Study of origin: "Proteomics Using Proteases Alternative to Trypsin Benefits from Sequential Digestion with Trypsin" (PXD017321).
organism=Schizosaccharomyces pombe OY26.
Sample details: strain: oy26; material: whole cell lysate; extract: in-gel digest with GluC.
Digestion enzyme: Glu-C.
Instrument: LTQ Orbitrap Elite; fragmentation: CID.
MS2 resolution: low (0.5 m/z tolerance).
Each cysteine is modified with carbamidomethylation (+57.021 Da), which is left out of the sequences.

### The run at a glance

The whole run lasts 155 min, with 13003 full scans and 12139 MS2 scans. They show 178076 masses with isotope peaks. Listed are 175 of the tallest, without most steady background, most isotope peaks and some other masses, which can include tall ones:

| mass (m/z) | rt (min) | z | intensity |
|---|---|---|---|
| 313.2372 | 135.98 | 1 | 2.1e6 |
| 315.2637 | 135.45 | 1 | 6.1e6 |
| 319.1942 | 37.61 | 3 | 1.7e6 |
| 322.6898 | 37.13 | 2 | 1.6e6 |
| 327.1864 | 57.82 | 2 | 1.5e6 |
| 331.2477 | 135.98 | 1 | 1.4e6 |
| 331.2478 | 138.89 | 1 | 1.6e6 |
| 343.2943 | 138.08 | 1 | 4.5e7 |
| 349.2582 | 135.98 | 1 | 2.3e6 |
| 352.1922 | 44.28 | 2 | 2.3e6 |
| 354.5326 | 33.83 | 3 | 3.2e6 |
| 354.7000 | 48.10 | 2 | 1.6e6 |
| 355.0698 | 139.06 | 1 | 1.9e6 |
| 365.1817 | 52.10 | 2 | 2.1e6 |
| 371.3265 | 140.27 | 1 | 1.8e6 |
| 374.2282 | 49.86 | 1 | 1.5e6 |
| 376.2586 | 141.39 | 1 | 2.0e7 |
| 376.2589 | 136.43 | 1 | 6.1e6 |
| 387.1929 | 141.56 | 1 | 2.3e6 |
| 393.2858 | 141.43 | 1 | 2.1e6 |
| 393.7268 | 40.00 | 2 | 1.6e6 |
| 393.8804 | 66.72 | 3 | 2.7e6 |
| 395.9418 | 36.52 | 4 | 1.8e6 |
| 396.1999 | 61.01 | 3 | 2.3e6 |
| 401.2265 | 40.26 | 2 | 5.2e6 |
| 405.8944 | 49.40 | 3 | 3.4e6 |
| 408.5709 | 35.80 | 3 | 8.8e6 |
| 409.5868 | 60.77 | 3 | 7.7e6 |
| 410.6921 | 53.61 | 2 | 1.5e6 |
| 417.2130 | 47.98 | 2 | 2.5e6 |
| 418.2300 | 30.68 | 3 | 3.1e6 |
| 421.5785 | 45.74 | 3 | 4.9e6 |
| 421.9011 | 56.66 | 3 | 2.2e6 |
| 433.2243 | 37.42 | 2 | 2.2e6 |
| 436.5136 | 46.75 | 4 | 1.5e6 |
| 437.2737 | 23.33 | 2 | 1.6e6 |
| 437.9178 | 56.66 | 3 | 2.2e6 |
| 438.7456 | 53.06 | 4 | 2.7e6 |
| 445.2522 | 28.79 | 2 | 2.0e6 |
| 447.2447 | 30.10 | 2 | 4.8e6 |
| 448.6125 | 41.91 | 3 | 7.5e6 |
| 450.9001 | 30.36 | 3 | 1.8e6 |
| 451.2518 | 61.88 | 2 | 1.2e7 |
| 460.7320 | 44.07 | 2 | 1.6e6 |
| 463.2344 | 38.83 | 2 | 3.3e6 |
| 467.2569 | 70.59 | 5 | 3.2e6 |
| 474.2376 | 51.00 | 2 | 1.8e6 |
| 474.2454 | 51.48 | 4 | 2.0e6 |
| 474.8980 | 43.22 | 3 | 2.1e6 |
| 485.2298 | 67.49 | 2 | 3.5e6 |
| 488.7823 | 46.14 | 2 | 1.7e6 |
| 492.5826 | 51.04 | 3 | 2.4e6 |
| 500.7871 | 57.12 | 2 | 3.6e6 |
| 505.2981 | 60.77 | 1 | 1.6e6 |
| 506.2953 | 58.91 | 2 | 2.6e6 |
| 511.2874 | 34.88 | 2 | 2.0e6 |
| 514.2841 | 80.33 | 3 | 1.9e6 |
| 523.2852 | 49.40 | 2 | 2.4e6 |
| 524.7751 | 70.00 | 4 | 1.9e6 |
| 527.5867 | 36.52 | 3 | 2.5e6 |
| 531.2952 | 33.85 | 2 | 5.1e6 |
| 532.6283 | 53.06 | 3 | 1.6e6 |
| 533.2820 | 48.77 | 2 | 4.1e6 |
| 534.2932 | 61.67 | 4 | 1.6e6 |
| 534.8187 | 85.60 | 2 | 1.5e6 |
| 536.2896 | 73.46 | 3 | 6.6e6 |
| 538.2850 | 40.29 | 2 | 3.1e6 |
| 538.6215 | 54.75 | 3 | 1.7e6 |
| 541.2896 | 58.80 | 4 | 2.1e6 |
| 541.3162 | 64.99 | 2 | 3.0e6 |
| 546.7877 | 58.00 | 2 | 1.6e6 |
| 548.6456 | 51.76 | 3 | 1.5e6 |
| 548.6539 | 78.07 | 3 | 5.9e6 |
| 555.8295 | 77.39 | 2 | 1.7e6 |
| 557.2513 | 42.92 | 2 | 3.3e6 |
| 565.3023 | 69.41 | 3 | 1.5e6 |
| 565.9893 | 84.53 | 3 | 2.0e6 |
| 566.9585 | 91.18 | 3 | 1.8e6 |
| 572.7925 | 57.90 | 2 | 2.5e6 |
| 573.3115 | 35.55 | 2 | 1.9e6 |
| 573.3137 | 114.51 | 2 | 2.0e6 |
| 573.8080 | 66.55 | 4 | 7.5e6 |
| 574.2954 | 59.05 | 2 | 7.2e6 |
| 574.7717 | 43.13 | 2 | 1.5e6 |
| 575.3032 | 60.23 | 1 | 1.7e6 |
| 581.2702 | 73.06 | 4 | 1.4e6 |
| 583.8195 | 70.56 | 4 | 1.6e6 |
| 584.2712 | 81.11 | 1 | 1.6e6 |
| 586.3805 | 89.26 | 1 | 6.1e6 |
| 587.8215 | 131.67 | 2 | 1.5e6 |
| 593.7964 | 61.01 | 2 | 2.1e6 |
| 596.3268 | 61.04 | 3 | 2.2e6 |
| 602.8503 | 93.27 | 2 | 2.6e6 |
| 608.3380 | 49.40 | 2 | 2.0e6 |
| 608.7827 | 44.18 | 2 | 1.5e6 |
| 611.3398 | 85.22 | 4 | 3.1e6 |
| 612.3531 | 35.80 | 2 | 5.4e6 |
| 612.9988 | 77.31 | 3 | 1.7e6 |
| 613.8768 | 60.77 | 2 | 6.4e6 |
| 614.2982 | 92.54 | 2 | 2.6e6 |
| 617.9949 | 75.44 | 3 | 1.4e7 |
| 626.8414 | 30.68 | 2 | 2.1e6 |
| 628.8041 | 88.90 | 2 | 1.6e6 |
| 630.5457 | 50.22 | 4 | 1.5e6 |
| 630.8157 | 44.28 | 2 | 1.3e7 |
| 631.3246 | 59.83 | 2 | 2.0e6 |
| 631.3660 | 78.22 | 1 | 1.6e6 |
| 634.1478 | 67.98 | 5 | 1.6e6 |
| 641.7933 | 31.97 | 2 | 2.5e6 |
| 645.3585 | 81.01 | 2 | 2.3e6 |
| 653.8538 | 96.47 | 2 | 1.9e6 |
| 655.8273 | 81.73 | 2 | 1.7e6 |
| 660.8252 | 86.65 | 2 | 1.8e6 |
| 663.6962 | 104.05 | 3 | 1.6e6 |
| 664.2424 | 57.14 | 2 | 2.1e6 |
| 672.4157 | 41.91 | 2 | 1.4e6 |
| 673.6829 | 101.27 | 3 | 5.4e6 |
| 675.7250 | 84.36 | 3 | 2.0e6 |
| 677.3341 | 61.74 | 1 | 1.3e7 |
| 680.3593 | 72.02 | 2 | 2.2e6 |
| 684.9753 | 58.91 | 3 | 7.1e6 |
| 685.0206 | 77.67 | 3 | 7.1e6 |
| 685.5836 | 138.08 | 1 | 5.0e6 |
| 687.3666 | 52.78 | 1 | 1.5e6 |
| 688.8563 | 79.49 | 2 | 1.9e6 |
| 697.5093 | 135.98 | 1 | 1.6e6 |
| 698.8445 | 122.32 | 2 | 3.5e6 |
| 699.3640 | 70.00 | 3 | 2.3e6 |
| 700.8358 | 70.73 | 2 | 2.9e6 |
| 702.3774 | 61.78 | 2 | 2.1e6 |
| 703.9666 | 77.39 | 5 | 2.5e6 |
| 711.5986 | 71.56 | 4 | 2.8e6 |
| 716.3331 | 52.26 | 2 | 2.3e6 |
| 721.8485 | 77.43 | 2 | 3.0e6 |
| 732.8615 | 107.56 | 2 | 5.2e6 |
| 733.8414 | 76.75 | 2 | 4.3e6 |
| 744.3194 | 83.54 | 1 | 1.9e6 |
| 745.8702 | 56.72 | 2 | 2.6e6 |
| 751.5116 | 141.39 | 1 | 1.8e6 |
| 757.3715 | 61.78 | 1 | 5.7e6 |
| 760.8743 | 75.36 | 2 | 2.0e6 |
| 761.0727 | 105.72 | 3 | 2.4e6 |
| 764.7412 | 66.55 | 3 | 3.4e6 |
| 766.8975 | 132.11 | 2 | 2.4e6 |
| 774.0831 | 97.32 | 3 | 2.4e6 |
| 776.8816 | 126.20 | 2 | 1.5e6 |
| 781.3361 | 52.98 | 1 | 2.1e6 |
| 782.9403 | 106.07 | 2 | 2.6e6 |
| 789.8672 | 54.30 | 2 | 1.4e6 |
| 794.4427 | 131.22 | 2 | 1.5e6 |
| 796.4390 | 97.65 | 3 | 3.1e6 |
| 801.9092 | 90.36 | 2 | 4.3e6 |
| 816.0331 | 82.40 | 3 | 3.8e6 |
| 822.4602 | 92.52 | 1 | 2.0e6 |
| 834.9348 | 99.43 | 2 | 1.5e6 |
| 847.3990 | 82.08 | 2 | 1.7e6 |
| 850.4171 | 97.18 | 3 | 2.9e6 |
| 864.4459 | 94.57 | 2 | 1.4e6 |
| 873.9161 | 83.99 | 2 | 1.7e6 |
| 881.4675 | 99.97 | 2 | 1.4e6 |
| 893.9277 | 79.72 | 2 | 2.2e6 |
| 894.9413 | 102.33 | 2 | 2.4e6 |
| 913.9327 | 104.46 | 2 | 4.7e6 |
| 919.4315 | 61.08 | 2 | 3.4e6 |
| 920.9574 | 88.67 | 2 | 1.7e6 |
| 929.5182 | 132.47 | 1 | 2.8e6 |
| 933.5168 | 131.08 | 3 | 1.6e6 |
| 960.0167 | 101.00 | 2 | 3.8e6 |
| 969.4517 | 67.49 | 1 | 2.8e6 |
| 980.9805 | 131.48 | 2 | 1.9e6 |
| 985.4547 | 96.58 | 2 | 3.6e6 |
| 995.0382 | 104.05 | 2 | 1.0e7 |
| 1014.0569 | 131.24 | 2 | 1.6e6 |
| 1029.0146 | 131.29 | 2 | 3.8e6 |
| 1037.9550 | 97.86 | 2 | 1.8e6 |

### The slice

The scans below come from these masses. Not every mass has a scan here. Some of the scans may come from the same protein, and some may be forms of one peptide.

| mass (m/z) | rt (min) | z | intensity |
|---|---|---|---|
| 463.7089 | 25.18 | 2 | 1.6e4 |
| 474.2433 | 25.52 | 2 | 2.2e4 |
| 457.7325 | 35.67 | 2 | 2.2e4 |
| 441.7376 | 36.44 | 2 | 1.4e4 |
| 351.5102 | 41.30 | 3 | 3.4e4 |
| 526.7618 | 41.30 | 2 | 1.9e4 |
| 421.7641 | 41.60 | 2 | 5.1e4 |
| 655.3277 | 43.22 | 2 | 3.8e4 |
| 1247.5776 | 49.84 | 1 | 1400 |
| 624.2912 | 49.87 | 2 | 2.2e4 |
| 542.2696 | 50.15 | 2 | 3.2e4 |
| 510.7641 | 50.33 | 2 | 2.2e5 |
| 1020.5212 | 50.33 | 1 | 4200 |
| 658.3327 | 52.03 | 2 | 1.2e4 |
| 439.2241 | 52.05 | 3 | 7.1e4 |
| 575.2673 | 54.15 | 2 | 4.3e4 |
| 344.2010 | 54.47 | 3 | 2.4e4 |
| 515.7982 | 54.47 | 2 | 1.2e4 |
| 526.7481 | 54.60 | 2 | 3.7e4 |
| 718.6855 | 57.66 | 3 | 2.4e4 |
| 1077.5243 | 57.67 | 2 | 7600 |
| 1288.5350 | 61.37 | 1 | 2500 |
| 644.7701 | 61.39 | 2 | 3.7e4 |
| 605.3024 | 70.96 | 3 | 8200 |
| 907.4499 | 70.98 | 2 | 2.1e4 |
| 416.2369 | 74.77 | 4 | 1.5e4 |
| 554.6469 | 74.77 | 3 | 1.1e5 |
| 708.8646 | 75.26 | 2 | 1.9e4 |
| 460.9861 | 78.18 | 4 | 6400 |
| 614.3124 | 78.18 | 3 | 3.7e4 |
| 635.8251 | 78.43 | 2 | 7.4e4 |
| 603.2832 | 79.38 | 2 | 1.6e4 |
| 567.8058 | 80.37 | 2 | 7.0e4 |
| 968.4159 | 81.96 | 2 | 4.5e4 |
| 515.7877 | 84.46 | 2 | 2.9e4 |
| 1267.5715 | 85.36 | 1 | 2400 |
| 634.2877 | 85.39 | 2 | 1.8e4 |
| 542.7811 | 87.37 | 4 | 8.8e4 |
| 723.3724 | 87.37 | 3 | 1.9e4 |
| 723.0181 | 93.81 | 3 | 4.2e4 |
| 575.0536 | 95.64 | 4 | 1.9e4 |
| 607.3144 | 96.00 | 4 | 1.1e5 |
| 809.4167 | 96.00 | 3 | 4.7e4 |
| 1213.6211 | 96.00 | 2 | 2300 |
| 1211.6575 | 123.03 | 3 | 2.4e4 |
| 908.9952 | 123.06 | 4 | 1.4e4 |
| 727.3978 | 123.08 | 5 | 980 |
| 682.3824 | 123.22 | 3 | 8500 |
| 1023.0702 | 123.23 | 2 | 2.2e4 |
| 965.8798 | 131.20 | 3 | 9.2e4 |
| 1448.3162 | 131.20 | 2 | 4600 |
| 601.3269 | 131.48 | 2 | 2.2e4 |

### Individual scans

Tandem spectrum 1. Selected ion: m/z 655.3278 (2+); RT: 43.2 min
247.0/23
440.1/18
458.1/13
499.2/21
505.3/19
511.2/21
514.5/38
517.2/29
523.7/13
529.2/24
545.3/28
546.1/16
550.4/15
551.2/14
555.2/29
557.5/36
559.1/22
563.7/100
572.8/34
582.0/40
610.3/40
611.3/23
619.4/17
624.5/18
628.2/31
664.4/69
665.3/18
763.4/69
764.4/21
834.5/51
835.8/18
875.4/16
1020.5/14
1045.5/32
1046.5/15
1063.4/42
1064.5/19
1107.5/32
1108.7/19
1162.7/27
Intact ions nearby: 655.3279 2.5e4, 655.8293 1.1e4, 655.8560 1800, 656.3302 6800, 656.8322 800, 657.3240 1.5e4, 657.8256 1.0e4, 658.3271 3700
Peak annotations:
247.0: y2
664.4: y6
763.4: y7
834.5: y8
1020.5: y10
1107.5: y11
875.4: b9
1063.4: b11
1162.7: b12
582.0: b12^2
458.1: b5-H2O
529.2: b6-H2O
628.2: b7-H2O
1045.5: b11-H2O
545.3: y5-H2O or y11-H2O^2
665.3: y6 13C
764.4: y7 13C
1064.5: b11 13C
1108.7: y11 13C
Best candidate: TTSGEAVTKSTVE
Assignment confidence: 99%
Also possible: n/a
Source protein: Cell fusion protein cfr1 (cfr1, Q92357)

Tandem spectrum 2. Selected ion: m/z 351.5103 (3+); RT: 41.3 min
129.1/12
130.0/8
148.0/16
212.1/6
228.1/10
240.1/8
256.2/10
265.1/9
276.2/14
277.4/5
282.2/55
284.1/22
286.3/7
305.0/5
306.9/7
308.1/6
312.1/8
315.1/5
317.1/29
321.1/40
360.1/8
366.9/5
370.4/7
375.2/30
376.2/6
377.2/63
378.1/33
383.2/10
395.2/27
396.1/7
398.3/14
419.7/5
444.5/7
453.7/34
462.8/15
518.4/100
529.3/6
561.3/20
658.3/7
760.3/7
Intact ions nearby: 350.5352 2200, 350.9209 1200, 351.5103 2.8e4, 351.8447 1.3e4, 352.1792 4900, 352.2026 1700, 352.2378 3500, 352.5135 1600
Peak annotations:
148.0: y1
276.2: y2
375.2: y3
561.3: y4
658.3: y5
398.3: y6^2
462.8: y7^2
395.2: b3
453.7: b7^2
240.1: b2-H2O
377.2: b3-H2O
760.3: b6-NH3
376.2: y3 13C
396.1: b3 13C
Best candidate: QEHPWVKE
Assignment confidence: 99%
Also possible: n/a
Source protein: Probable ATP-citrate synthase subunit 2 (SPAC22A12.16, O13907)

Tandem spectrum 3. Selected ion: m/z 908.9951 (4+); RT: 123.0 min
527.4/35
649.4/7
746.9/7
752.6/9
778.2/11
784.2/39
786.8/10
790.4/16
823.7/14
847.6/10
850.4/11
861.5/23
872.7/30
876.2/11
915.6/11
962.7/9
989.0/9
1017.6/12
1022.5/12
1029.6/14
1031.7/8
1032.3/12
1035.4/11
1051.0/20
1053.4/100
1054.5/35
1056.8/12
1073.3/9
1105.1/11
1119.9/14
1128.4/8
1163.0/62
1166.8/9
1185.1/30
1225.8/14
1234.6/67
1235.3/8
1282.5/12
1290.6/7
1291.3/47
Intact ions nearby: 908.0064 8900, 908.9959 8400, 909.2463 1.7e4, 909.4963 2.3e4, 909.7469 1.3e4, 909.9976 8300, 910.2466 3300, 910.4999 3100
Peak annotations:
1053.4: y9
527.4: y9^2
1166.8: y10
1031.7: y18^2
786.8: b15^2
850.4: b16^2
1128.4: b21^2
1185.1: b22^2
1234.6: b23^2
1290.6: b24^2
1163.0: b32^3
1035.4: y9-H2O
1235.3: y22-H2O^2
1054.5: y9 13C
Best candidate: YKTVSATPAVQLAQIQFPLPTLVIPAESTTYRE
Assignment confidence: 60%
Also possible: n/a
Source protein: Probable ATP-citrate synthase subunit 2 (SPAC22A12.16, O13907), if the peptide is right

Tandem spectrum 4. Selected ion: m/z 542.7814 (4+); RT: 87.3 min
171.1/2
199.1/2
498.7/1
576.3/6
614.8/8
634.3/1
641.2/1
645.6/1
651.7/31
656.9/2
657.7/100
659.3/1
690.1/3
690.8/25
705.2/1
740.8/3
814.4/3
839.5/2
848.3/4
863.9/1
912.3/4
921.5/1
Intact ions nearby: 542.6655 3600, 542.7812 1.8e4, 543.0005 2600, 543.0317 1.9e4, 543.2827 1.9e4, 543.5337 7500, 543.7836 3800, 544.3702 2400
Peak annotations:
740.8: y12^2
814.4: y13^2
576.3: y14^3
657.7: y16^3
690.8: y17^3
912.3: y15-H2O^2
171.1: a2
614.8: y15^3 or b11-NH3^2
651.7: y16-H2O^3 or y16-NH3^3
Best candidate: VVEDVFAKVEQEHPWVKE
Assignment confidence: 90%
Also possible: n/a
Source protein: Probable ATP-citrate synthase subunit 2 (SPAC22A12.16, O13907)

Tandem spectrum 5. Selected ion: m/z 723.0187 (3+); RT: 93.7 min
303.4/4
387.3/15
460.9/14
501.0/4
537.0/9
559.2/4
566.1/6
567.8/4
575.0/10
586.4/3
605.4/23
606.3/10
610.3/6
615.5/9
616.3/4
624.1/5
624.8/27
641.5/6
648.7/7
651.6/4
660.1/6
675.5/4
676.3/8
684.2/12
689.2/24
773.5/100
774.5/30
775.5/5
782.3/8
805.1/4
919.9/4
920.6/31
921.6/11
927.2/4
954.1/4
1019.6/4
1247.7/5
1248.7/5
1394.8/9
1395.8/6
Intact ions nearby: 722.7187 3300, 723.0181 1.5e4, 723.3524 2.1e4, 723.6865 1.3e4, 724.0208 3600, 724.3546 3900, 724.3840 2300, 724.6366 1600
Peak annotations:
605.4: y5
303.4: y5^2
676.3: y6
773.5: y7
387.3: y7^2
920.6: y8
1019.6: y9
919.9: y17^2
651.6: y18^3
575.0: b12^2
1394.8: b14
566.1: b12-H2O^2
460.9: b10^2 or y8^2
615.5: b13-H2O^2 or y11-H2O^2
624.8: y11^2 or b13^2
689.2: b14-H2O^2 or b14-NH3^2
606.3: y5 13C
774.5: y7 13C
921.6: y8 13C
1395.8: b14 13C
Best candidate: SGAINADHGPPMVFPAPFGRE
Assignment confidence: 90%
Also possible: n/a
Source protein: Probable ATP-citrate synthase subunit 2 (SPAC22A12.16, O13907)

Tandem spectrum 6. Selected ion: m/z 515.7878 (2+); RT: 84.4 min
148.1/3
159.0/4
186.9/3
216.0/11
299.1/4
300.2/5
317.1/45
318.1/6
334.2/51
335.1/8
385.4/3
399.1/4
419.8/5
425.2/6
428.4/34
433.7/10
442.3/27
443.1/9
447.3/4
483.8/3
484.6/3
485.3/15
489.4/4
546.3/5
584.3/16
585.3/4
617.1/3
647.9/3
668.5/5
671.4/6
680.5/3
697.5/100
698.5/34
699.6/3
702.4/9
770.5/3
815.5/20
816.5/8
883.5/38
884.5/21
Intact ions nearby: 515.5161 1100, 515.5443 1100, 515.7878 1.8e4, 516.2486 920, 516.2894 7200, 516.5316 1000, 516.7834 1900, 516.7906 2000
Peak annotations:
148.1: y1
334.2: y2
447.3: y3
546.3: y4
702.4: y5
815.5: y6
216.0: b2
485.3: b4
584.3: b5
697.5: b6
883.5: b7
442.3: b7^2
317.1: y2-NH3
680.5: b6-NH3
159.0: imm(W)
585.3: b5 13C
698.5: b6 13C
816.5: y6 13C
884.5: b7 13C
Best candidate: SQLRVLWE
Assignment confidence: 99%
Also possible: n/a
Source protein: Putative D-lactate dehydrogenase C713.03, mitochondrial (SPBC713.03, Q9C1X2)

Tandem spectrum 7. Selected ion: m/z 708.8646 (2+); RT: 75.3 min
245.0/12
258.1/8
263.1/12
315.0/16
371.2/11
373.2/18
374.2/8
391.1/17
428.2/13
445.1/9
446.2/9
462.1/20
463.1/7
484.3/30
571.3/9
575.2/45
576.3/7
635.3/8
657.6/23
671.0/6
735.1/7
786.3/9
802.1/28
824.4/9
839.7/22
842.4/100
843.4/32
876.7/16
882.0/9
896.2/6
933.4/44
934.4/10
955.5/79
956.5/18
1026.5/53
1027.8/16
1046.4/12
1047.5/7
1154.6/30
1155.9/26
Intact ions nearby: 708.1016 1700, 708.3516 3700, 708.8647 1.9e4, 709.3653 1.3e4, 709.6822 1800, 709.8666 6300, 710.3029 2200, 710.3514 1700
Peak annotations:
263.1: y2
391.1: y3
462.1: y4
575.2: y5
933.4: y9
1046.4: y10
258.1: b2
371.2: b3
484.3: b4
571.3: b5
842.4: b8
955.5: b9
1026.5: b10
1154.6: b11
635.3: b12^2
245.0: y2-H2O
373.2: y3-H2O
445.1: y4-NH3
824.4: b8-H2O
463.1: y4 13C
576.3: y5 13C
843.4: b8 13C
934.4: y9 13C
956.5: b9 13C
1047.5: y10 13C
Best candidate: KEIISDGVLAQDE
Assignment confidence: 99%
Also possible: n/a
Source protein: Putative D-lactate dehydrogenase C713.03, mitochondrial (SPBC713.03, Q9C1X2)

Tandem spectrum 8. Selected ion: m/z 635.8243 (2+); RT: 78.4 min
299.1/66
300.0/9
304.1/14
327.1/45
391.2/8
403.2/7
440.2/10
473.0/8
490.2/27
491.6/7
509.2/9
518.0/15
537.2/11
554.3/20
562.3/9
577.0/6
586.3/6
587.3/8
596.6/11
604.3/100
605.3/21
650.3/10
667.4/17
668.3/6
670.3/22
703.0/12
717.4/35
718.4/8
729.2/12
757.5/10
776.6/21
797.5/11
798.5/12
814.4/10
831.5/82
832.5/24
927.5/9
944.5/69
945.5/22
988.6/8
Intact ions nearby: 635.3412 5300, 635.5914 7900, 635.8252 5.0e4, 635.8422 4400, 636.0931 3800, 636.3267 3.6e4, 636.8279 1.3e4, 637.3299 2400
Peak annotations:
304.1: y2
403.2: y3
490.2: y4
604.3: y5
717.4: y6
831.5: y7
944.5: y8
473.0: y8^2
327.1: b2
440.2: b3
554.3: b4
667.4: b5
562.3: b9^2
586.3: y5-H2O
587.3: y5-NH3
814.4: y7-NH3
537.2: b4-NH3
650.3: b5-NH3
299.1: a2
605.3: y5 13C
668.3: b5 13C
718.4: y6 13C
832.5: y7 13C
945.5: y8 13C
Best candidate: YYININSVRE
Assignment confidence: 99%
Also possible: n/a
Source protein: Probable ATP-citrate synthase subunit 2 (SPAC22A12.16, O13907)

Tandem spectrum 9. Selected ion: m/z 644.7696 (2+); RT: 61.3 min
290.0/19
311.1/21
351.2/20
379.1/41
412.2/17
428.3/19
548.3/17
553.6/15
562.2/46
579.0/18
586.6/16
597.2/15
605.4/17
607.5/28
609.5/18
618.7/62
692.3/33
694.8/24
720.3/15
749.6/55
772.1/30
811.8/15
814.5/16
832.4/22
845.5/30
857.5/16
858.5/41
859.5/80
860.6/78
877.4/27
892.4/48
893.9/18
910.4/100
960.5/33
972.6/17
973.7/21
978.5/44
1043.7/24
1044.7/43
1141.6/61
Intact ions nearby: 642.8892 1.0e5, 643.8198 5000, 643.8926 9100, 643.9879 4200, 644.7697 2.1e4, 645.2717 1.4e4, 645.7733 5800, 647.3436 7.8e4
Peak annotations:
311.1: y2
412.2: y3
597.2: y5
910.4: y8
379.1: b4
692.3: b7
877.4: b9
978.5: b10
1141.6: b11
960.5: b10-H2O
351.2: a4
Best candidate: YSGAPTDGQTYE
Assignment confidence: 99%
Also possible: n/a
Source protein: Probable ATP-citrate synthase subunit 2 (SPAC22A12.16, O13907)

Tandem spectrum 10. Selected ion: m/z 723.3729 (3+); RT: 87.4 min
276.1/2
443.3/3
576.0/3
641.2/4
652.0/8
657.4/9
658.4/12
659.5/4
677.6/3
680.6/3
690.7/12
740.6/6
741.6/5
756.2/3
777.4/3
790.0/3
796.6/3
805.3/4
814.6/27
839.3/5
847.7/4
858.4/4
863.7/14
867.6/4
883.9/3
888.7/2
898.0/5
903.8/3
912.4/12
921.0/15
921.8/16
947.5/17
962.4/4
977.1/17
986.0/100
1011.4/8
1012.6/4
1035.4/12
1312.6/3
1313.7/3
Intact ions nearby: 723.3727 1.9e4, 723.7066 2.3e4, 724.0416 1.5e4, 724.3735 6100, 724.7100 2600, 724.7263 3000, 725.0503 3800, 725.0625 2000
The same neutral mass as scan 4, in a different charge state and at about the same time. The peaks in common include scan 4's y12^2, y16^3 and y17^3.
Peak annotations:
276.1: y2
658.4: y5
740.6: y12^2
863.7: y14^2
921.0: y15^2
657.4: y16^3
690.7: y17^3
443.3: b4
756.2: b13^2
777.4: y6-H2O
912.4: y15-NH3^2 or y15-H2O^2
1035.4: y17^2 or y8-NH3
659.5: y5 13C
Best candidate: VVEDVFAKVEQEHPWVKE
Assignment confidence: 90%
Also possible: n/a
Source protein: Probable ATP-citrate synthase subunit 2 (SPAC22A12.16, O13907)

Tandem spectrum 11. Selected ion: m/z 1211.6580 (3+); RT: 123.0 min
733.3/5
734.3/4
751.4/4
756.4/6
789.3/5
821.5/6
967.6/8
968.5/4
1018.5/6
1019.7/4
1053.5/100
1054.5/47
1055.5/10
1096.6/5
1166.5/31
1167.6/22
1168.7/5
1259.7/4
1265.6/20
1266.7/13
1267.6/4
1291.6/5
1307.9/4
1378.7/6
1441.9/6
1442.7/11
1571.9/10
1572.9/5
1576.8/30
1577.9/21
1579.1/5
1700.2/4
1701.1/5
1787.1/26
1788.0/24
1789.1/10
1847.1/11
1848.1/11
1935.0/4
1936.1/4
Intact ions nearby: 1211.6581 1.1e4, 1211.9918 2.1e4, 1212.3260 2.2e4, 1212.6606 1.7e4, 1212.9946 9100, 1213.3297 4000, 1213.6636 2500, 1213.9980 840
Peak annotations:
756.4: y6
1053.5: y9
1166.5: y10
1265.6: y11
1378.7: y12
1576.8: y14
1787.1: y16
967.6: y17^2
751.4: b7
1018.5: b10
1259.7: b12
1571.9: b15
1847.1: b17
733.3: b7-H2O
1054.5: y9 13C
1167.6: y10 13C
1266.7: y11 13C
1572.9: b15 13C
1577.9: y14 13C
1788.0: y16 13C
1848.1: b17 13C
Best candidate: YKTVSATPAVQLAQIQFPLPTLVIPAESTTYRE
Assignment confidence: 90%
Also possible: n/a
Source protein: Probable ATP-citrate synthase subunit 2 (SPAC22A12.16, O13907)

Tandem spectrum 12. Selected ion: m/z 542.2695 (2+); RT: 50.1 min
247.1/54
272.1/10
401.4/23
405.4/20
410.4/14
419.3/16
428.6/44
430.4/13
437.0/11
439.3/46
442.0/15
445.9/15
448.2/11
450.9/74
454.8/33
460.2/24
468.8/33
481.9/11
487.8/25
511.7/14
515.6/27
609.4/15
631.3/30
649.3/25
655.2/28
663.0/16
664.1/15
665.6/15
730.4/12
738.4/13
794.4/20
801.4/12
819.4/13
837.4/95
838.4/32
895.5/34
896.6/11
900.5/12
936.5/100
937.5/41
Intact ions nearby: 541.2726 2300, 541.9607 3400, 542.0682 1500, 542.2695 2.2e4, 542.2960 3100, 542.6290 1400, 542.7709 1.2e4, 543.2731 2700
Peak annotations:
247.1: y2
631.3: y5
794.4: y6
895.5: y7
448.2: y7^2
609.4: b5
738.4: b6
837.4: b7
419.3: b7^2
936.5: b8
468.8: b8^2
272.1: b3-H2O
819.4: b7-H2O
838.4: b7 13C
896.6: y7 13C
937.5: b8 13C
Best candidate: STTYREVVE
Assignment confidence: 99%
Also possible: n/a
Source protein: Probable ATP-citrate synthase subunit 2 (SPAC22A12.16, O13907)

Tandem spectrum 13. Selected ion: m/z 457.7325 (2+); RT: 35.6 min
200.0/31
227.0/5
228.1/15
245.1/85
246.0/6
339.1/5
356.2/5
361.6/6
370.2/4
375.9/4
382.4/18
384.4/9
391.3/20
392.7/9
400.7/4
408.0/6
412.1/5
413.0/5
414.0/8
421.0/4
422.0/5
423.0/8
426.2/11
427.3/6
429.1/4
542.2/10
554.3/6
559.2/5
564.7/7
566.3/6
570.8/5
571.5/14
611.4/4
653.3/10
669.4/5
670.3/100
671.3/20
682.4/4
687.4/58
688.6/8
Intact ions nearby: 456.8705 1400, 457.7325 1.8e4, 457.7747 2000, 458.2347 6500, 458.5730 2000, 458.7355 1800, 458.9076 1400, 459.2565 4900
Peak annotations:
245.1: y2
559.2: y5
687.4: y6
400.7: y7^2
228.1: b2
356.2: b3
427.3: b4
670.3: b6
384.4: b7^2
227.0: y2-H2O
669.4: y6-H2O
339.1: b3-NH3
653.3: b6-NH3
200.0: a2
542.2: b5 or y5-NH3
671.3: b6 13C
Best candidate: NIKADQPE
Assignment confidence: 99%
Also possible: n/a
Source protein: Cell fusion protein cfr1 (cfr1, Q92357)

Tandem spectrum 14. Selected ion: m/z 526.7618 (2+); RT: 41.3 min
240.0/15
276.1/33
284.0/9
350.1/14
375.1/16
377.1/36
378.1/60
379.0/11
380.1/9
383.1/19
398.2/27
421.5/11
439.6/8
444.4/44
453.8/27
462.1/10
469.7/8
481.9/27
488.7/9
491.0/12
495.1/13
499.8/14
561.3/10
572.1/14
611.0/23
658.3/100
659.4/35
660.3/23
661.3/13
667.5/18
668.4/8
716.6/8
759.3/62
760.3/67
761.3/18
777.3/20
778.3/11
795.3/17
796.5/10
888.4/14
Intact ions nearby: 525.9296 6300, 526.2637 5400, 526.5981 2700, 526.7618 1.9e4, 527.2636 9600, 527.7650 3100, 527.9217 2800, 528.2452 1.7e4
The same neutral mass as scan 2, in a different charge state and at about the same time. The peaks in common include scan 2's y2, y3, y4, y5 and y6^2.
Peak annotations:
276.1: y2
375.1: y3
561.3: y4
658.3: y5
795.3: y6
398.2: y6^2
777.3: b6
240.0: b2-H2O
377.1: b3-H2O
378.1: b3-NH3
759.3: b6-H2O
760.3: b6-NH3
888.4: b7-NH3
379.0: b3-NH3 13C
659.4: y5 13C
761.3: b6-NH3 13C
796.5: y6 13C
Best candidate: QEHPWVKE
Assignment confidence: 99%
Also possible: n/a
Source protein: Probable ATP-citrate synthase subunit 2 (SPAC22A12.16, O13907)

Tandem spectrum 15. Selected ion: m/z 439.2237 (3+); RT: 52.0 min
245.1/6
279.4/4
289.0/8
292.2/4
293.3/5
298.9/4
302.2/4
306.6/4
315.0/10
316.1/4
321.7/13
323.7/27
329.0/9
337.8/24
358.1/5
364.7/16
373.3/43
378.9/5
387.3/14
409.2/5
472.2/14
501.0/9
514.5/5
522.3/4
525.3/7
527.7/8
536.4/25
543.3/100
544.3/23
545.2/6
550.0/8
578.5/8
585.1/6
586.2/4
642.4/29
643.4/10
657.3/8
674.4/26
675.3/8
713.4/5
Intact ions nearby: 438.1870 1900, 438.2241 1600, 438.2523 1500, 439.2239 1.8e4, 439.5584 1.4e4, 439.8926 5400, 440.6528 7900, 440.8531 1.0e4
Peak annotations:
245.1: y2
472.2: y4
543.3: y5
642.4: y6
321.7: y6^2
713.4: y7
550.0: y10^2
578.5: y11^2
289.0: b3
302.2: b5^2
674.4: b6
337.8: b6^2
387.3: b7^2
501.0: b9^2
536.4: b10^2
525.3: y5-H2O
657.3: b6-NH3
527.7: b10-NH3^2 or b10-H2O^2
544.3: y5 13C
643.4: y6 13C
675.3: b6 13C
Best candidate: CGAKWAVARAPE
Assignment confidence: 99%
Also possible: n/a
Source protein: Probable ATP-citrate synthase subunit 2 (SPAC22A12.16, O13907)

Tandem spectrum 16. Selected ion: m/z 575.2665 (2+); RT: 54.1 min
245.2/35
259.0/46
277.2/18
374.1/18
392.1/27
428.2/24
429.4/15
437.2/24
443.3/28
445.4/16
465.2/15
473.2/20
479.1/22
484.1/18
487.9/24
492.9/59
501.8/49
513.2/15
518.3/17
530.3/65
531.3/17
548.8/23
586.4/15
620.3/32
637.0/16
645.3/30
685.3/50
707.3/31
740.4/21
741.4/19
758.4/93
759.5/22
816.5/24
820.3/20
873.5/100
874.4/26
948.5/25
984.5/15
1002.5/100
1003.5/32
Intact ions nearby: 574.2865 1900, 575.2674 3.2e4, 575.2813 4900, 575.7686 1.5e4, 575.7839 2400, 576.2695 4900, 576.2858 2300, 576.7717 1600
Peak annotations:
277.2: y2
392.1: y3
620.3: y5
707.3: y6
820.3: y7
948.5: y8
518.3: y9^2
443.3: b4
530.3: b5
645.3: b6
758.4: b7
873.5: b8
437.2: b8^2
1002.5: b9
501.8: b9^2
374.1: y3-H2O
513.2: b5-NH3
740.4: b7-H2O
984.5: b9-H2O
531.3: b5 13C
759.5: b7 13C
874.4: b8 13C
1003.5: b9 13C
Best candidate: NSKLSDLDEE
Assignment confidence: 99%
Also possible: n/a
Source protein: Nuclear movement protein nudc (nudc, O60166)

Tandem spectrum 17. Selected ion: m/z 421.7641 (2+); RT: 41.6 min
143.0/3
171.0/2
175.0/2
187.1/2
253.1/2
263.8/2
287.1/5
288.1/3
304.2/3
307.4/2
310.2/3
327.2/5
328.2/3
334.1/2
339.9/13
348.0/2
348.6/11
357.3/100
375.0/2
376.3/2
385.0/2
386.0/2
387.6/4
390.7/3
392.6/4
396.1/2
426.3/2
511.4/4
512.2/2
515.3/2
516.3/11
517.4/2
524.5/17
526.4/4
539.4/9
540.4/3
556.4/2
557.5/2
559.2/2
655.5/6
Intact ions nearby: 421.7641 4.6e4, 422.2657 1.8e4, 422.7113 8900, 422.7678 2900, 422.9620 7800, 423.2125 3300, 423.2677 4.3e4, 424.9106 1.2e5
Peak annotations:
304.2: y2
516.3: y4
327.2: b3
426.3: b4
539.4: b5
348.6: b6^2
287.1: y2-NH3
655.5: y5-NH3
310.2: b3-NH3
143.0: a2
511.4: a5
517.4: y4 13C
540.4: b5 13C
Best candidate: GLRVIRE
Assignment confidence: 85%
Also possible: n/a
Source protein: Probable ATP-citrate synthase subunit 2 (SPAC22A12.16, O13907)

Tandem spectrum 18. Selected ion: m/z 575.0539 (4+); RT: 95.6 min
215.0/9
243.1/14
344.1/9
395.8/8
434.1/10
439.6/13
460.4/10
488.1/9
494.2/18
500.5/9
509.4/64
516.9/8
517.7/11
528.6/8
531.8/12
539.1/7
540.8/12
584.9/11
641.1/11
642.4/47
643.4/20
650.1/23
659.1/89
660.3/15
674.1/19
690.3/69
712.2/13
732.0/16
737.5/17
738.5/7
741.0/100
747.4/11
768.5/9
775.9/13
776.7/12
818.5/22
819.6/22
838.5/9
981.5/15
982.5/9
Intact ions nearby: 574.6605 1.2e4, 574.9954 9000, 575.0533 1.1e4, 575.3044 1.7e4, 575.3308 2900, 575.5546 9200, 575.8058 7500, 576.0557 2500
Peak annotations:
660.3: y6
509.4: y9^2
659.1: y11^2
439.6: y11^3
494.2: y12^3
712.2: y19^3
818.5: b8
641.1: b11^2
819.6: b14^2
517.7: y13^3 or b13^3
747.4: y7 or b7
775.9: y13^2 or b13^2
981.5: b9 or y17^2
Best candidate: YDGKAVLAYWLNRSPSISKE
Assignment confidence: 90%
Also possible: n/a
Source protein: Probable ATP-citrate synthase subunit 2 (SPAC22A12.16, O13907)

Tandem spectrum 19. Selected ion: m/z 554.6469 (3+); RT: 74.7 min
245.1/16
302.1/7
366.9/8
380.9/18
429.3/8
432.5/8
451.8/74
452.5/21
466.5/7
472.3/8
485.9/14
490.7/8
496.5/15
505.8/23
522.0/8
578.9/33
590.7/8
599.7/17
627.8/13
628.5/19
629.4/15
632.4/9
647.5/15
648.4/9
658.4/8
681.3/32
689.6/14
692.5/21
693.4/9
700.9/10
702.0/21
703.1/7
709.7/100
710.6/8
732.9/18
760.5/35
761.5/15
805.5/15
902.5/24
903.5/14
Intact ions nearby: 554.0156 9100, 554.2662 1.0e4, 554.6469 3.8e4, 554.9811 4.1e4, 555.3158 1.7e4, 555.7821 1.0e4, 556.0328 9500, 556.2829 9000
Peak annotations:
245.1: y2
302.1: y3
692.5: y6
805.5: y7
902.5: y8
451.8: y8^2
647.5: b6
760.5: b7
380.9: b7^2
429.3: b8^2
485.9: b9^2
599.7: b11^2
681.3: b12^2
709.7: b13^2
693.4: y6 13C
761.5: b7 13C
903.5: y8 13C
Best candidate: AGKKFDLPLKVYGPE
Assignment confidence: 99%
Also possible: n/a
Source protein: Probable ATP-citrate synthase subunit 2 (SPAC22A12.16, O13907)

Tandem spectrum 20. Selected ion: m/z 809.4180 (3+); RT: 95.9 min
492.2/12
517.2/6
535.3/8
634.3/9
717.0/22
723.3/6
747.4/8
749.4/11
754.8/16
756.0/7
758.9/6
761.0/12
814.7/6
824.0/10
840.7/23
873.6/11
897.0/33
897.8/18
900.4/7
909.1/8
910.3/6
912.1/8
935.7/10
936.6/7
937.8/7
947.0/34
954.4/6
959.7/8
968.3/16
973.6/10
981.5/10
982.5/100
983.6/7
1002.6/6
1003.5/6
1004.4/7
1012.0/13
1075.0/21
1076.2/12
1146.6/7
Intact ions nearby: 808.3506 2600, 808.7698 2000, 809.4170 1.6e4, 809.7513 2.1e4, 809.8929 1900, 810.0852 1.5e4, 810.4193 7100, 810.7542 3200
Peak annotations:
492.2: y4
1146.6: y10
723.3: y12^2
840.7: y14^2
897.0: y15^2
982.5: y17^2
717.0: y19^3
535.3: b5
634.3: b6
747.4: b7
981.5: b9
968.3: b17^2
1012.0: b18^2
1002.6: b18-H2O^2
Best candidate: YDGKAVLAYWLNRSPSISKEE
Assignment confidence: 99%
Also possible: n/a
Source protein: Probable ATP-citrate synthase subunit 2 (SPAC22A12.16, O13907)

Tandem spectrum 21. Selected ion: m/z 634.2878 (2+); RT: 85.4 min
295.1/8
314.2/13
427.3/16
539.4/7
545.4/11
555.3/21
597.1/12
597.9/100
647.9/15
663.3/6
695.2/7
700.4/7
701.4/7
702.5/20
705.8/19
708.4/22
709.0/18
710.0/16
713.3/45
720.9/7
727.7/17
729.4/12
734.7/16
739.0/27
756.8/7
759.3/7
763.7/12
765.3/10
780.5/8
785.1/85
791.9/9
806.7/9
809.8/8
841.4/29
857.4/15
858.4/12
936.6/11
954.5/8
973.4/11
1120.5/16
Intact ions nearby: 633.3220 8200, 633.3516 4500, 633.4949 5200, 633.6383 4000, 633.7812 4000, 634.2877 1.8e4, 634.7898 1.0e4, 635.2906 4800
Peak annotations:
295.1: y2
539.4: y4
713.3: y6
841.4: y7
954.5: y8
314.2: b3
427.3: b4
555.3: b5
729.4: b7
973.4: b9
1120.5: b10
695.2: y6-H2O
701.4: a7
Best candidate: AEIIQSSDEFE
Assignment confidence: 99%
Also possible: n/a
Source protein: Cell fusion protein cfr1 (cfr1, Q92357)

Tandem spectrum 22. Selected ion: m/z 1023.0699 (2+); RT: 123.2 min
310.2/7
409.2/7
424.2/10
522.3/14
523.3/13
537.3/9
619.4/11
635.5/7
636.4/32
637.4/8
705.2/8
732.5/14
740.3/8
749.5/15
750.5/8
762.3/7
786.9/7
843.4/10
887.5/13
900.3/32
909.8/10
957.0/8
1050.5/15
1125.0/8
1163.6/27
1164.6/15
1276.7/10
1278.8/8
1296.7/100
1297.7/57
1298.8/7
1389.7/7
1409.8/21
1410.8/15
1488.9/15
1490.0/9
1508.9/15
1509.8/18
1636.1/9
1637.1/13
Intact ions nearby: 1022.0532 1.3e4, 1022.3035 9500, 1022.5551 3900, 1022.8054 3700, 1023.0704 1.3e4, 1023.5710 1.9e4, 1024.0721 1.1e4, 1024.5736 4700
Peak annotations:
1296.7: y12
1409.8: y13
1508.9: y14
909.8: y17^2
537.3: b5
636.4: b6
749.5: b7
1389.7: b14
1488.9: b15
1636.1: b16
900.3: b17^2
619.4: b6-NH3
732.5: b7-NH3
637.4: b6 13C
750.5: b7 13C
1297.7: y12 13C
1410.8: y13 13C
1490.0: b15 13C
Best candidate: INPLVVIPTAKGADVFYLD
Assignment confidence: 99%
Also possible: n/a
Source protein: Probable ATP-citrate synthase subunit 2 (SPAC22A12.16, O13907)

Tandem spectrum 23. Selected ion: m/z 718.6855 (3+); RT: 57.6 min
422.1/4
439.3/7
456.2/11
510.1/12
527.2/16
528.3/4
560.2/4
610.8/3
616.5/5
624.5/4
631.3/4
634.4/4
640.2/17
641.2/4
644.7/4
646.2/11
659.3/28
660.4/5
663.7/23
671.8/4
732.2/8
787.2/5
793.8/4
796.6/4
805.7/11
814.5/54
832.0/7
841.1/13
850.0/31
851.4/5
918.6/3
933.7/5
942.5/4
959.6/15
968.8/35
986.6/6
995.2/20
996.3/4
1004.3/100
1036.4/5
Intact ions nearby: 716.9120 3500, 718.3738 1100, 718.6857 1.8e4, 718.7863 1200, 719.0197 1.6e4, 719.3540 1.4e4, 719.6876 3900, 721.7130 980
Peak annotations:
659.3: y6
814.5: y15^2
850.0: y16^2
942.5: y18^2
456.2: b5
527.2: b6
851.4: b9
1036.4: b11
968.8: b19^2
1004.3: b20^2
841.1: y16-H2O^2
610.8: b13-H2O^2
959.6: b19-H2O^2
995.2: b20-H2O^2
528.3: b6 13C
660.4: y6 13C
Best candidate: AAQNAAPNLNATTEQPKNTAE
Assignment confidence: 99%
Also possible: n/a
Source protein: Cell fusion protein cfr1 (cfr1, Q92357)

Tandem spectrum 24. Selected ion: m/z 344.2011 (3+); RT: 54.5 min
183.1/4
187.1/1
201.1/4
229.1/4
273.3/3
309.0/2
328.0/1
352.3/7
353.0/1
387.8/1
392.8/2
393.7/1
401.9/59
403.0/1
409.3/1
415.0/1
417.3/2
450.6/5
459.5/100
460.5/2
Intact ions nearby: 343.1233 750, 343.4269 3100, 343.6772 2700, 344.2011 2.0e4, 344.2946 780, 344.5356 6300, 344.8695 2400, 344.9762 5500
Peak annotations:
417.3: y3
273.3: y4^2
352.3: y6^2
401.9: y7^2
459.5: y8^2
229.1: b2
392.8: y7-H2O^2
201.1: a2
Best candidate: LDVSAKLRE
Assignment confidence: 99%
Also possible: n/a
Source protein: ATP-dependent RNA helicase dbp3 (dbp3, Q10202)

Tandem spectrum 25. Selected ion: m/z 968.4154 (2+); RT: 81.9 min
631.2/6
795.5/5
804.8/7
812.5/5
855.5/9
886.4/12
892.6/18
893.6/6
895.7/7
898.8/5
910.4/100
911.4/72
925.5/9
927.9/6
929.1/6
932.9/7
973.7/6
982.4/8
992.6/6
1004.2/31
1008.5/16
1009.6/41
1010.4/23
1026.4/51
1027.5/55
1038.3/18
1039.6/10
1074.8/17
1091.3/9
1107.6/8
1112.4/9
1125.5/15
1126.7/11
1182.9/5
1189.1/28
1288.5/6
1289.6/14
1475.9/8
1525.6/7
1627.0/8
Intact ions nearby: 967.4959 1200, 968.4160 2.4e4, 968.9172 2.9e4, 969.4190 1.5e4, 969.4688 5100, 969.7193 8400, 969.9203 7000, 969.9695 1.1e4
Peak annotations:
910.4: y8
1038.3: y10
1125.5: y11
1288.5: y12
1026.4: b10
795.5: y7-H2O
1107.6: y11-H2O
631.2: b6-NH3
1008.5: b10-H2O
911.4: y8 13C
1126.7: y11 13C
Best candidate: LANYGEYSGAPTDGQTYE
Assignment confidence: 60%
Also possible: n/a
Source protein: Probable ATP-citrate synthase subunit 2 (SPAC22A12.16, O13907), if the peptide is right

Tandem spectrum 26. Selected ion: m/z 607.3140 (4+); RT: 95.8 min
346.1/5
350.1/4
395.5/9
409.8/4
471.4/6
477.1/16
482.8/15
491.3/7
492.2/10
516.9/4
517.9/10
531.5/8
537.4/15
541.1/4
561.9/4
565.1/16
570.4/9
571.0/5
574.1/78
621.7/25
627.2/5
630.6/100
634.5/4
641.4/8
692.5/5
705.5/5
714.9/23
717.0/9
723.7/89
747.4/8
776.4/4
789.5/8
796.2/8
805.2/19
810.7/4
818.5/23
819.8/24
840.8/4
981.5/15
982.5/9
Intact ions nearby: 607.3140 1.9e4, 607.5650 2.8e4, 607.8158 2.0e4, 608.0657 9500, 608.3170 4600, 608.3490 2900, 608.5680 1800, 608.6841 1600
Same neutral mass as scan 20, at another charge and at about the same time. Recurring here: scan 20's b6, b7, b9, y4, y12^2 and y19^3.
Peak annotations:
492.2: y4
692.5: y6
789.5: y7
395.5: y7^2
516.9: y9^2
574.1: y10^2
630.6: y11^2
723.7: y12^2
482.8: y12^3
805.2: y13^2
717.0: y19^3
634.5: b6
747.4: b7
818.5: b8
409.8: b8^2
981.5: b9
491.3: b9^2
517.9: b13^3
819.8: b14^2
982.5: b9 13C
Best candidate: YDGKAVLAYWLNRSPSISKEE
Assignment confidence: 99%
Also possible: n/a
Source protein: Probable ATP-citrate synthase subunit 2 (SPAC22A12.16, O13907)

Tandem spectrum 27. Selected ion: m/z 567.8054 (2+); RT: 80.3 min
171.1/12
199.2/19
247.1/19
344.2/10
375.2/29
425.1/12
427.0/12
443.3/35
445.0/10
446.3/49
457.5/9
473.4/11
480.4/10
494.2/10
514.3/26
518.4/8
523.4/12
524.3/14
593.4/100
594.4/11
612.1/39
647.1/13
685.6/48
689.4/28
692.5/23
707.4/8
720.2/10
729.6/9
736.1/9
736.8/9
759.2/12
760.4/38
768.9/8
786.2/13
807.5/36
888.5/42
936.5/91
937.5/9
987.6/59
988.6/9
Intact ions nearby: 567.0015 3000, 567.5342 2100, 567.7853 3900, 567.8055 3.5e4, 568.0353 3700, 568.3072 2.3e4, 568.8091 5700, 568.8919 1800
Peak annotations:
247.1: y2
375.2: y3
446.3: y4
593.4: y5
692.5: y6
807.5: y7
936.5: y8
518.4: y9^2
199.2: b2
443.3: b4
689.4: b6
760.4: b7
888.5: b8
445.0: b8^2
987.6: b9
524.3: b5-H2O
171.1: a2
514.3: a5
594.4: y5 13C
937.5: y8 13C
988.6: b9 13C
Best candidate: VVEDVFAKVE
Assignment confidence: 99%
Also possible: n/a
Source protein: Probable ATP-citrate synthase subunit 2 (SPAC22A12.16, O13907)

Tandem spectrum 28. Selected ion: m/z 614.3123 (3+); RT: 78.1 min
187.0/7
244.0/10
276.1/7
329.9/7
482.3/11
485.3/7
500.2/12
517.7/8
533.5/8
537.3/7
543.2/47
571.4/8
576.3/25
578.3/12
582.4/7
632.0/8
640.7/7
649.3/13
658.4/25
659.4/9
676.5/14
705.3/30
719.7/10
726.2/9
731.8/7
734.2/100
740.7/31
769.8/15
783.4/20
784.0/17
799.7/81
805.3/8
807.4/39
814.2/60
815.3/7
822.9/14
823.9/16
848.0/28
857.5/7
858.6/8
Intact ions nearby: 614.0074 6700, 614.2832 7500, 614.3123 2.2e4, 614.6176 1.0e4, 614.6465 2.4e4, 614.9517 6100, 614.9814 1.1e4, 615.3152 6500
Relative to scan 4, this peptide measures about 327.18 Da lighter. Recurring here: scan 4's y12^2, y13^2 and y14^3.
Peak annotations:
276.1: y2
658.4: y5
329.9: y5^2
705.3: y11^2
740.7: y12^2
814.2: y13^2
576.3: y14^3
734.2: b12^2
783.4: b13^2
582.4: y9-H2O^2
187.0: a2
543.2: y13^3 or b5-H2O
659.4: y5 13C
Best candidate: DVFAKVEQEHPWVKE
Assignment confidence: 99%
Also possible: n/a
Source protein: Probable ATP-citrate synthase subunit 2 (SPAC22A12.16, O13907)

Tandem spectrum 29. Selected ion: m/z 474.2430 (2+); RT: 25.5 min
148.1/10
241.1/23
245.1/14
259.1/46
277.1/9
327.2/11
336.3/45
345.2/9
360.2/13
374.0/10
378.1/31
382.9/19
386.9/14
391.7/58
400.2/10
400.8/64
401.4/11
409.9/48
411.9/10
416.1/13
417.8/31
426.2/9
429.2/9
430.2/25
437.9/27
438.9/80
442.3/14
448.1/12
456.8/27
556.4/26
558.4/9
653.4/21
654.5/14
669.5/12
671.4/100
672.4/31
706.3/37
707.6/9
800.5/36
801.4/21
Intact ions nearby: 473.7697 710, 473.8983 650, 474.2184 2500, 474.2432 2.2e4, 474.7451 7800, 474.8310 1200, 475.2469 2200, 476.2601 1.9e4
Peak annotations:
148.1: y1
277.1: y2
706.3: y6
417.8: y7^2
556.4: b5
671.4: b6
336.3: b6^2
800.5: b7
400.8: b7^2
259.1: y2-H2O
653.4: b6-H2O
672.4: b6 13C
801.4: b7 13C
Best candidate: LKRSADEE
Assignment confidence: 99%
Also possible: n/a
Source protein: ATP-dependent RNA helicase dbp3 (dbp3, Q10202)

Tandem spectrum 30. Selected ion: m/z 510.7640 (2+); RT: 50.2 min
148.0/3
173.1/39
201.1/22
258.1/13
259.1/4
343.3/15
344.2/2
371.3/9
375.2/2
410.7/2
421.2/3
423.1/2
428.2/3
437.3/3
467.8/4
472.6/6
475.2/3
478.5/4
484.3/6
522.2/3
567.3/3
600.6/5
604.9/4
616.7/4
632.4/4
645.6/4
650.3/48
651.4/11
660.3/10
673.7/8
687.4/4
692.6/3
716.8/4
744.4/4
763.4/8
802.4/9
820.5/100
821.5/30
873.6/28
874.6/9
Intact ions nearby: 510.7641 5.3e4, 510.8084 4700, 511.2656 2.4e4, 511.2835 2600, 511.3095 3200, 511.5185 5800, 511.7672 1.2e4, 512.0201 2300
Peak annotations:
148.0: y1
421.2: y4
522.2: y5
650.3: y6
763.4: y7
820.5: y8
410.7: y8^2
201.1: b2
258.1: b3
371.3: b4
687.4: b7
744.4: b8
873.6: b9
632.4: y6-H2O
802.4: y8-H2O
173.1: a2
343.3: a4
651.4: y6 13C
821.5: y8 13C
874.6: b9 13C
Best candidate: SLGIKTSGEE
Assignment confidence: 99%
Also possible: n/a
Source protein: Probable ATP-citrate synthase subunit 2 (SPAC22A12.16, O13907)

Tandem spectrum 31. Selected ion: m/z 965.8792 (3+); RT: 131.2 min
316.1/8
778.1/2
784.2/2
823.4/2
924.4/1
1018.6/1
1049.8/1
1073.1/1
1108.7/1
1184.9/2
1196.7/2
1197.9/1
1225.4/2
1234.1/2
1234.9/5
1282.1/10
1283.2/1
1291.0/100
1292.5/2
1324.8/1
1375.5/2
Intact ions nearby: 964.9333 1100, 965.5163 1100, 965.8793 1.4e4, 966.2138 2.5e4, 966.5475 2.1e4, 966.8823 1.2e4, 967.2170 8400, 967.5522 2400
Peak annotations:
316.1: y3
1196.7: y11
1324.8: y12
1018.6: b10
1234.1: b23^2
1291.0: b24^2
1225.4: b23-H2O^2
1282.1: b24-H2O^2
1197.9: y11 13C
Best candidate: YKTVSATPAVQLAQIQFPLPTLVIPAE
Assignment confidence: 90%
Also possible: n/a
Source protein: Probable ATP-citrate synthase subunit 2 (SPAC22A12.16, O13907)

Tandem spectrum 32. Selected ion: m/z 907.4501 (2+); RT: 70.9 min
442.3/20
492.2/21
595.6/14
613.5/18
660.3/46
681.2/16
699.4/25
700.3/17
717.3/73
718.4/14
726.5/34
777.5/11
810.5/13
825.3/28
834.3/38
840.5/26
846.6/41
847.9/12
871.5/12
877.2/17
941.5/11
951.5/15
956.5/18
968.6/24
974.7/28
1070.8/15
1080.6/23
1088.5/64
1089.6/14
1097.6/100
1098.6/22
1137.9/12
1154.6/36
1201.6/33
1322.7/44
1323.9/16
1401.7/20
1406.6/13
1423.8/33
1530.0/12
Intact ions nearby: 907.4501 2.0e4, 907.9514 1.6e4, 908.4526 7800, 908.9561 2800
Peak annotations:
492.2: y4
660.3: y6
717.3: y7
846.6: y8
1088.5: y10
1201.6: y11
1401.7: y13
1530.0: y14
613.5: b6
726.5: b7
840.5: b8
968.6: b9
1097.6: b10
1154.6: b11
1322.7: b13
1423.8: b14
834.3: b16^2
699.4: y7-H2O
956.5: y9-H2O
951.5: b9-NH3
1080.6: b10-NH3
718.4: y7 13C
1089.6: y10 13C
1098.6: b10 13C
1323.9: b13 13C
Best candidate: NAVKSLLNQEGPATNEE
Assignment confidence: 99%
Also possible: n/a
Source protein: Cell fusion protein cfr1 (cfr1, Q92357)

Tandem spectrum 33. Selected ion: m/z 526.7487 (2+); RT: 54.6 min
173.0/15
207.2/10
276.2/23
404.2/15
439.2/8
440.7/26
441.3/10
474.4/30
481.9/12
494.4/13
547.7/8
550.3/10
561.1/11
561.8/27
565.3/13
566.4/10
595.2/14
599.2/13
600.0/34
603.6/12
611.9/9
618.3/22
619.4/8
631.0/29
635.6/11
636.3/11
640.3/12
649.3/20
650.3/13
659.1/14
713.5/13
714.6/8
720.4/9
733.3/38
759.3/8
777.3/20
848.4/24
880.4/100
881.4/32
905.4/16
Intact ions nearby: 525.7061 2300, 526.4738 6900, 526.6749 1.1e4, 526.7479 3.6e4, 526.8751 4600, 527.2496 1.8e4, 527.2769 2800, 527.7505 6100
Peak annotations:
276.2: y2
404.2: y3
618.3: y5
733.3: y6
880.4: y7
440.7: y7^2
173.0: b2
550.3: b5
649.3: b6
777.3: b7
905.4: b8
759.3: b7-H2O
619.4: y5 13C
881.4: y7 13C
Best candidate: TAFDDVQKE
Assignment confidence: 99%
Also possible: n/a
Source protein: Cell fusion protein cfr1 (cfr1, Q92357)

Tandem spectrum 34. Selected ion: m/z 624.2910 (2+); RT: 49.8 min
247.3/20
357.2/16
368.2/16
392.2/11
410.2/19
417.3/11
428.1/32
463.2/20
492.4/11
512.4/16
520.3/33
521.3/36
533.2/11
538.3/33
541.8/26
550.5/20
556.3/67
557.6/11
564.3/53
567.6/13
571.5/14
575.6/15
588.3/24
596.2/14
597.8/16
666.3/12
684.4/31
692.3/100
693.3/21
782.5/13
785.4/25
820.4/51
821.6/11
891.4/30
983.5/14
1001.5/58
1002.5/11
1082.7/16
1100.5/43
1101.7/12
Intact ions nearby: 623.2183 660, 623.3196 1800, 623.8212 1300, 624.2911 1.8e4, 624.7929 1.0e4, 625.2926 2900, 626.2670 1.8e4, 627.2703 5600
Peak annotations:
247.3: y2
463.2: y4
564.3: y5
692.3: y6
820.4: y7
891.4: y8
357.2: b4
428.1: b5
556.3: b6
684.4: b7
785.4: b8
1001.5: b10
1100.5: b11
410.2: b5-H2O
538.3: b6-H2O
666.3: b7-H2O
983.5: b10-H2O
693.3: y6 13C
1002.5: b10 13C
Best candidate: STPAAQQTSEVE
Assignment confidence: 99%
Also possible: n/a
Source protein: Cell fusion protein cfr1 (cfr1, Q92357)

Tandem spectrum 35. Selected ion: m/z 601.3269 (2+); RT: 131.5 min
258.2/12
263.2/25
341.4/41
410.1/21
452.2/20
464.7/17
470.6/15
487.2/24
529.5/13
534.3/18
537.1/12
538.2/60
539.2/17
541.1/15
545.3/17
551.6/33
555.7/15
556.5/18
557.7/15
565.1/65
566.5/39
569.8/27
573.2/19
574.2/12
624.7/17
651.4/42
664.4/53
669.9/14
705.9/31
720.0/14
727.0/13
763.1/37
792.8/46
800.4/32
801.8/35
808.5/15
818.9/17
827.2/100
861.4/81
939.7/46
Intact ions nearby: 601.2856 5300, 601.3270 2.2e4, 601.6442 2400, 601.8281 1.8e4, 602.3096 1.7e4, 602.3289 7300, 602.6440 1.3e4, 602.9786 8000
Peak annotations:
263.2: y2
410.1: y3
538.2: y4
651.4: y5
861.4: y7
341.4: b3
551.6: b5
664.4: b6
792.8: b7
939.7: b8
534.3: b5-NH3
539.2: y4 13C
Best candidate: NLLPILQFDE
Assignment confidence: 99%
Also possible: n/a
Source protein: ATP-dependent RNA helicase dbp3 (dbp3, Q10202)

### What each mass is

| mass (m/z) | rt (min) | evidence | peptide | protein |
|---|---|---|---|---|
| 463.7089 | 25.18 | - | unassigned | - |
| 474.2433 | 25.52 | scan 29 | LKRSADEE | dbp3 |
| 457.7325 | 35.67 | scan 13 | NIKADQPE | cfr1 |
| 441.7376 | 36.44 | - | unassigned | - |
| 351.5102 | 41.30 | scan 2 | QEHPWVKE | SPAC22A12.16 |
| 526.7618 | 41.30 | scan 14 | QEHPWVKE | SPAC22A12.16 |
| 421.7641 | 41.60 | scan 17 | GLRVIRE | SPAC22A12.16 |
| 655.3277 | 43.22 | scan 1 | TTSGEAVTKSTVE | cfr1 |
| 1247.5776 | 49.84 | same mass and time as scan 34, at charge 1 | STPAAQQTSEVE | cfr1 |
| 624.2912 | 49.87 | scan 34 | STPAAQQTSEVE | cfr1 |
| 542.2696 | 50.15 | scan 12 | STTYREVVE | SPAC22A12.16 |
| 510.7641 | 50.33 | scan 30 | SLGIKTSGEE | SPAC22A12.16 |
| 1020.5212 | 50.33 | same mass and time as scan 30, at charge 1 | SLGIKTSGEE | SPAC22A12.16 |
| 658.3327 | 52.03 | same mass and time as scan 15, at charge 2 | CGAKWAVARAPE | SPAC22A12.16 |
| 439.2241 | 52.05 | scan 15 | CGAKWAVARAPE | SPAC22A12.16 |
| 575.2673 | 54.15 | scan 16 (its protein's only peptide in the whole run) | NSKLSDLDEE | nudc (rests on one peptide) |
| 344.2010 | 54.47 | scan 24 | LDVSAKLRE | dbp3 |
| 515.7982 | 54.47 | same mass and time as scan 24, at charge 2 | LDVSAKLRE | dbp3 |
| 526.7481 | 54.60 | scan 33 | TAFDDVQKE | cfr1 |
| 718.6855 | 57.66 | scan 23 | AAQNAAPNLNATTEQPKNTAE | cfr1 |
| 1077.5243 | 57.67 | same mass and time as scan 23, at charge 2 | AAQNAAPNLNATTEQPKNTAE | cfr1 |
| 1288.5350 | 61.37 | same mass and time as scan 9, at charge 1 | YSGAPTDGQTYE | SPAC22A12.16 |
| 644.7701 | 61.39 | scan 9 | YSGAPTDGQTYE | SPAC22A12.16 |
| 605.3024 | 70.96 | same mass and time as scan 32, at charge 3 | NAVKSLLNQEGPATNEE | cfr1 |
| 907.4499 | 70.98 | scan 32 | NAVKSLLNQEGPATNEE | cfr1 |
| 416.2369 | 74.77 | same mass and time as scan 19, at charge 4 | AGKKFDLPLKVYGPE | SPAC22A12.16 |
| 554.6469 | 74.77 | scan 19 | AGKKFDLPLKVYGPE | SPAC22A12.16 |
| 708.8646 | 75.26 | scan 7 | KEIISDGVLAQDE | SPBC713.03 |
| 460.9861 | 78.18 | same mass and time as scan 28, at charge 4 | DVFAKVEQEHPWVKE | SPAC22A12.16 |
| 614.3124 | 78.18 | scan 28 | DVFAKVEQEHPWVKE | SPAC22A12.16 |
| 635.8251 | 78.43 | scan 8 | YYININSVRE | SPAC22A12.16 |
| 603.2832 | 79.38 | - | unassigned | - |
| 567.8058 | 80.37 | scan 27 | VVEDVFAKVE | SPAC22A12.16 |
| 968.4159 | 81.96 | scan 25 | LANYGEYSGAPTDGQTYE (uncertain) | SPAC22A12.16, if the peptide is right |
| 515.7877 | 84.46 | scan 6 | SQLRVLWE | SPBC713.03 |
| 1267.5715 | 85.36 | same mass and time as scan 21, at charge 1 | AEIIQSSDEFE | cfr1 |
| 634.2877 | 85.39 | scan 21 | AEIIQSSDEFE | cfr1 |
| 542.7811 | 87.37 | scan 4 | VVEDVFAKVEQEHPWVKE | SPAC22A12.16 |
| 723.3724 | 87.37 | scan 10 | VVEDVFAKVEQEHPWVKE | SPAC22A12.16 |
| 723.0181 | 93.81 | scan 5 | SGAINADHGPPMVFPAPFGRE | SPAC22A12.16 |
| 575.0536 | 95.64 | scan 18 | YDGKAVLAYWLNRSPSISKE | SPAC22A12.16 |
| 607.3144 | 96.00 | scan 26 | YDGKAVLAYWLNRSPSISKEE | SPAC22A12.16 |
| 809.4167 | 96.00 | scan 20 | YDGKAVLAYWLNRSPSISKEE | SPAC22A12.16 |
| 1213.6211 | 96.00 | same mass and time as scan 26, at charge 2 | YDGKAVLAYWLNRSPSISKEE | SPAC22A12.16 |
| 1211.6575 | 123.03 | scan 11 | YKTVSATPAVQLAQIQFPLPTLVIPAESTTYRE | SPAC22A12.16 |
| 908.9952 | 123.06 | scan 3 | YKTVSATPAVQLAQIQFPLPTLVIPAESTTYRE (uncertain) | SPAC22A12.16, if the peptide is right |
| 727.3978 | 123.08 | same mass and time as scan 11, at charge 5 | YKTVSATPAVQLAQIQFPLPTLVIPAESTTYRE | SPAC22A12.16 |
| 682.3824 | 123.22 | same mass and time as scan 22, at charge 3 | INPLVVIPTAKGADVFYLD | SPAC22A12.16 |
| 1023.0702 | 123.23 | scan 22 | INPLVVIPTAKGADVFYLD | SPAC22A12.16 |
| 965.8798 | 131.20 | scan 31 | YKTVSATPAVQLAQIQFPLPTLVIPAE | SPAC22A12.16 |
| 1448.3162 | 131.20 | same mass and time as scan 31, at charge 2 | YKTVSATPAVQLAQIQFPLPTLVIPAE | SPAC22A12.16 |
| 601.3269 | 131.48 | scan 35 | NLLPILQFDE | dbp3 |

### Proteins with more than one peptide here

- Scans 1, 13, 21, 23, 32, 33 and 34: 7 peptides of Cell fusion protein cfr1 (cfr1, Q92357). These scans cover residues 62-70, 273-293, 363-370, 395-406, 457-469, 486-502 and 605-615 of its 620 residues.
- Scans 2, 4, 5, 8, 9, 10, 11, 12, 14, 15, 17, 18, 19, 20, 22, 26, 27, 28, 30 and 31: 17 peptides of Probable ATP-citrate synthase subunit 2 (SPAC22A12.16, O13907). These scans cover residues 9-80, 147-156, 232-250, 263-305, 367-378 and 448-469 of its 492 residues. Scans 3 and 25 may belong here too.
- Scans 6 and 7: 2 peptides of Putative D-lactate dehydrogenase C713.03, mitochondrial (SPBC713.03, Q9C1X2). These scans cover residues 362-382 of its 526 residues.
- Scans 24, 29 and 35: 3 peptides of ATP-dependent RNA helicase dbp3 (dbp3, Q10202). These scans cover residues 58-65 and 162-180 of its 578 residues.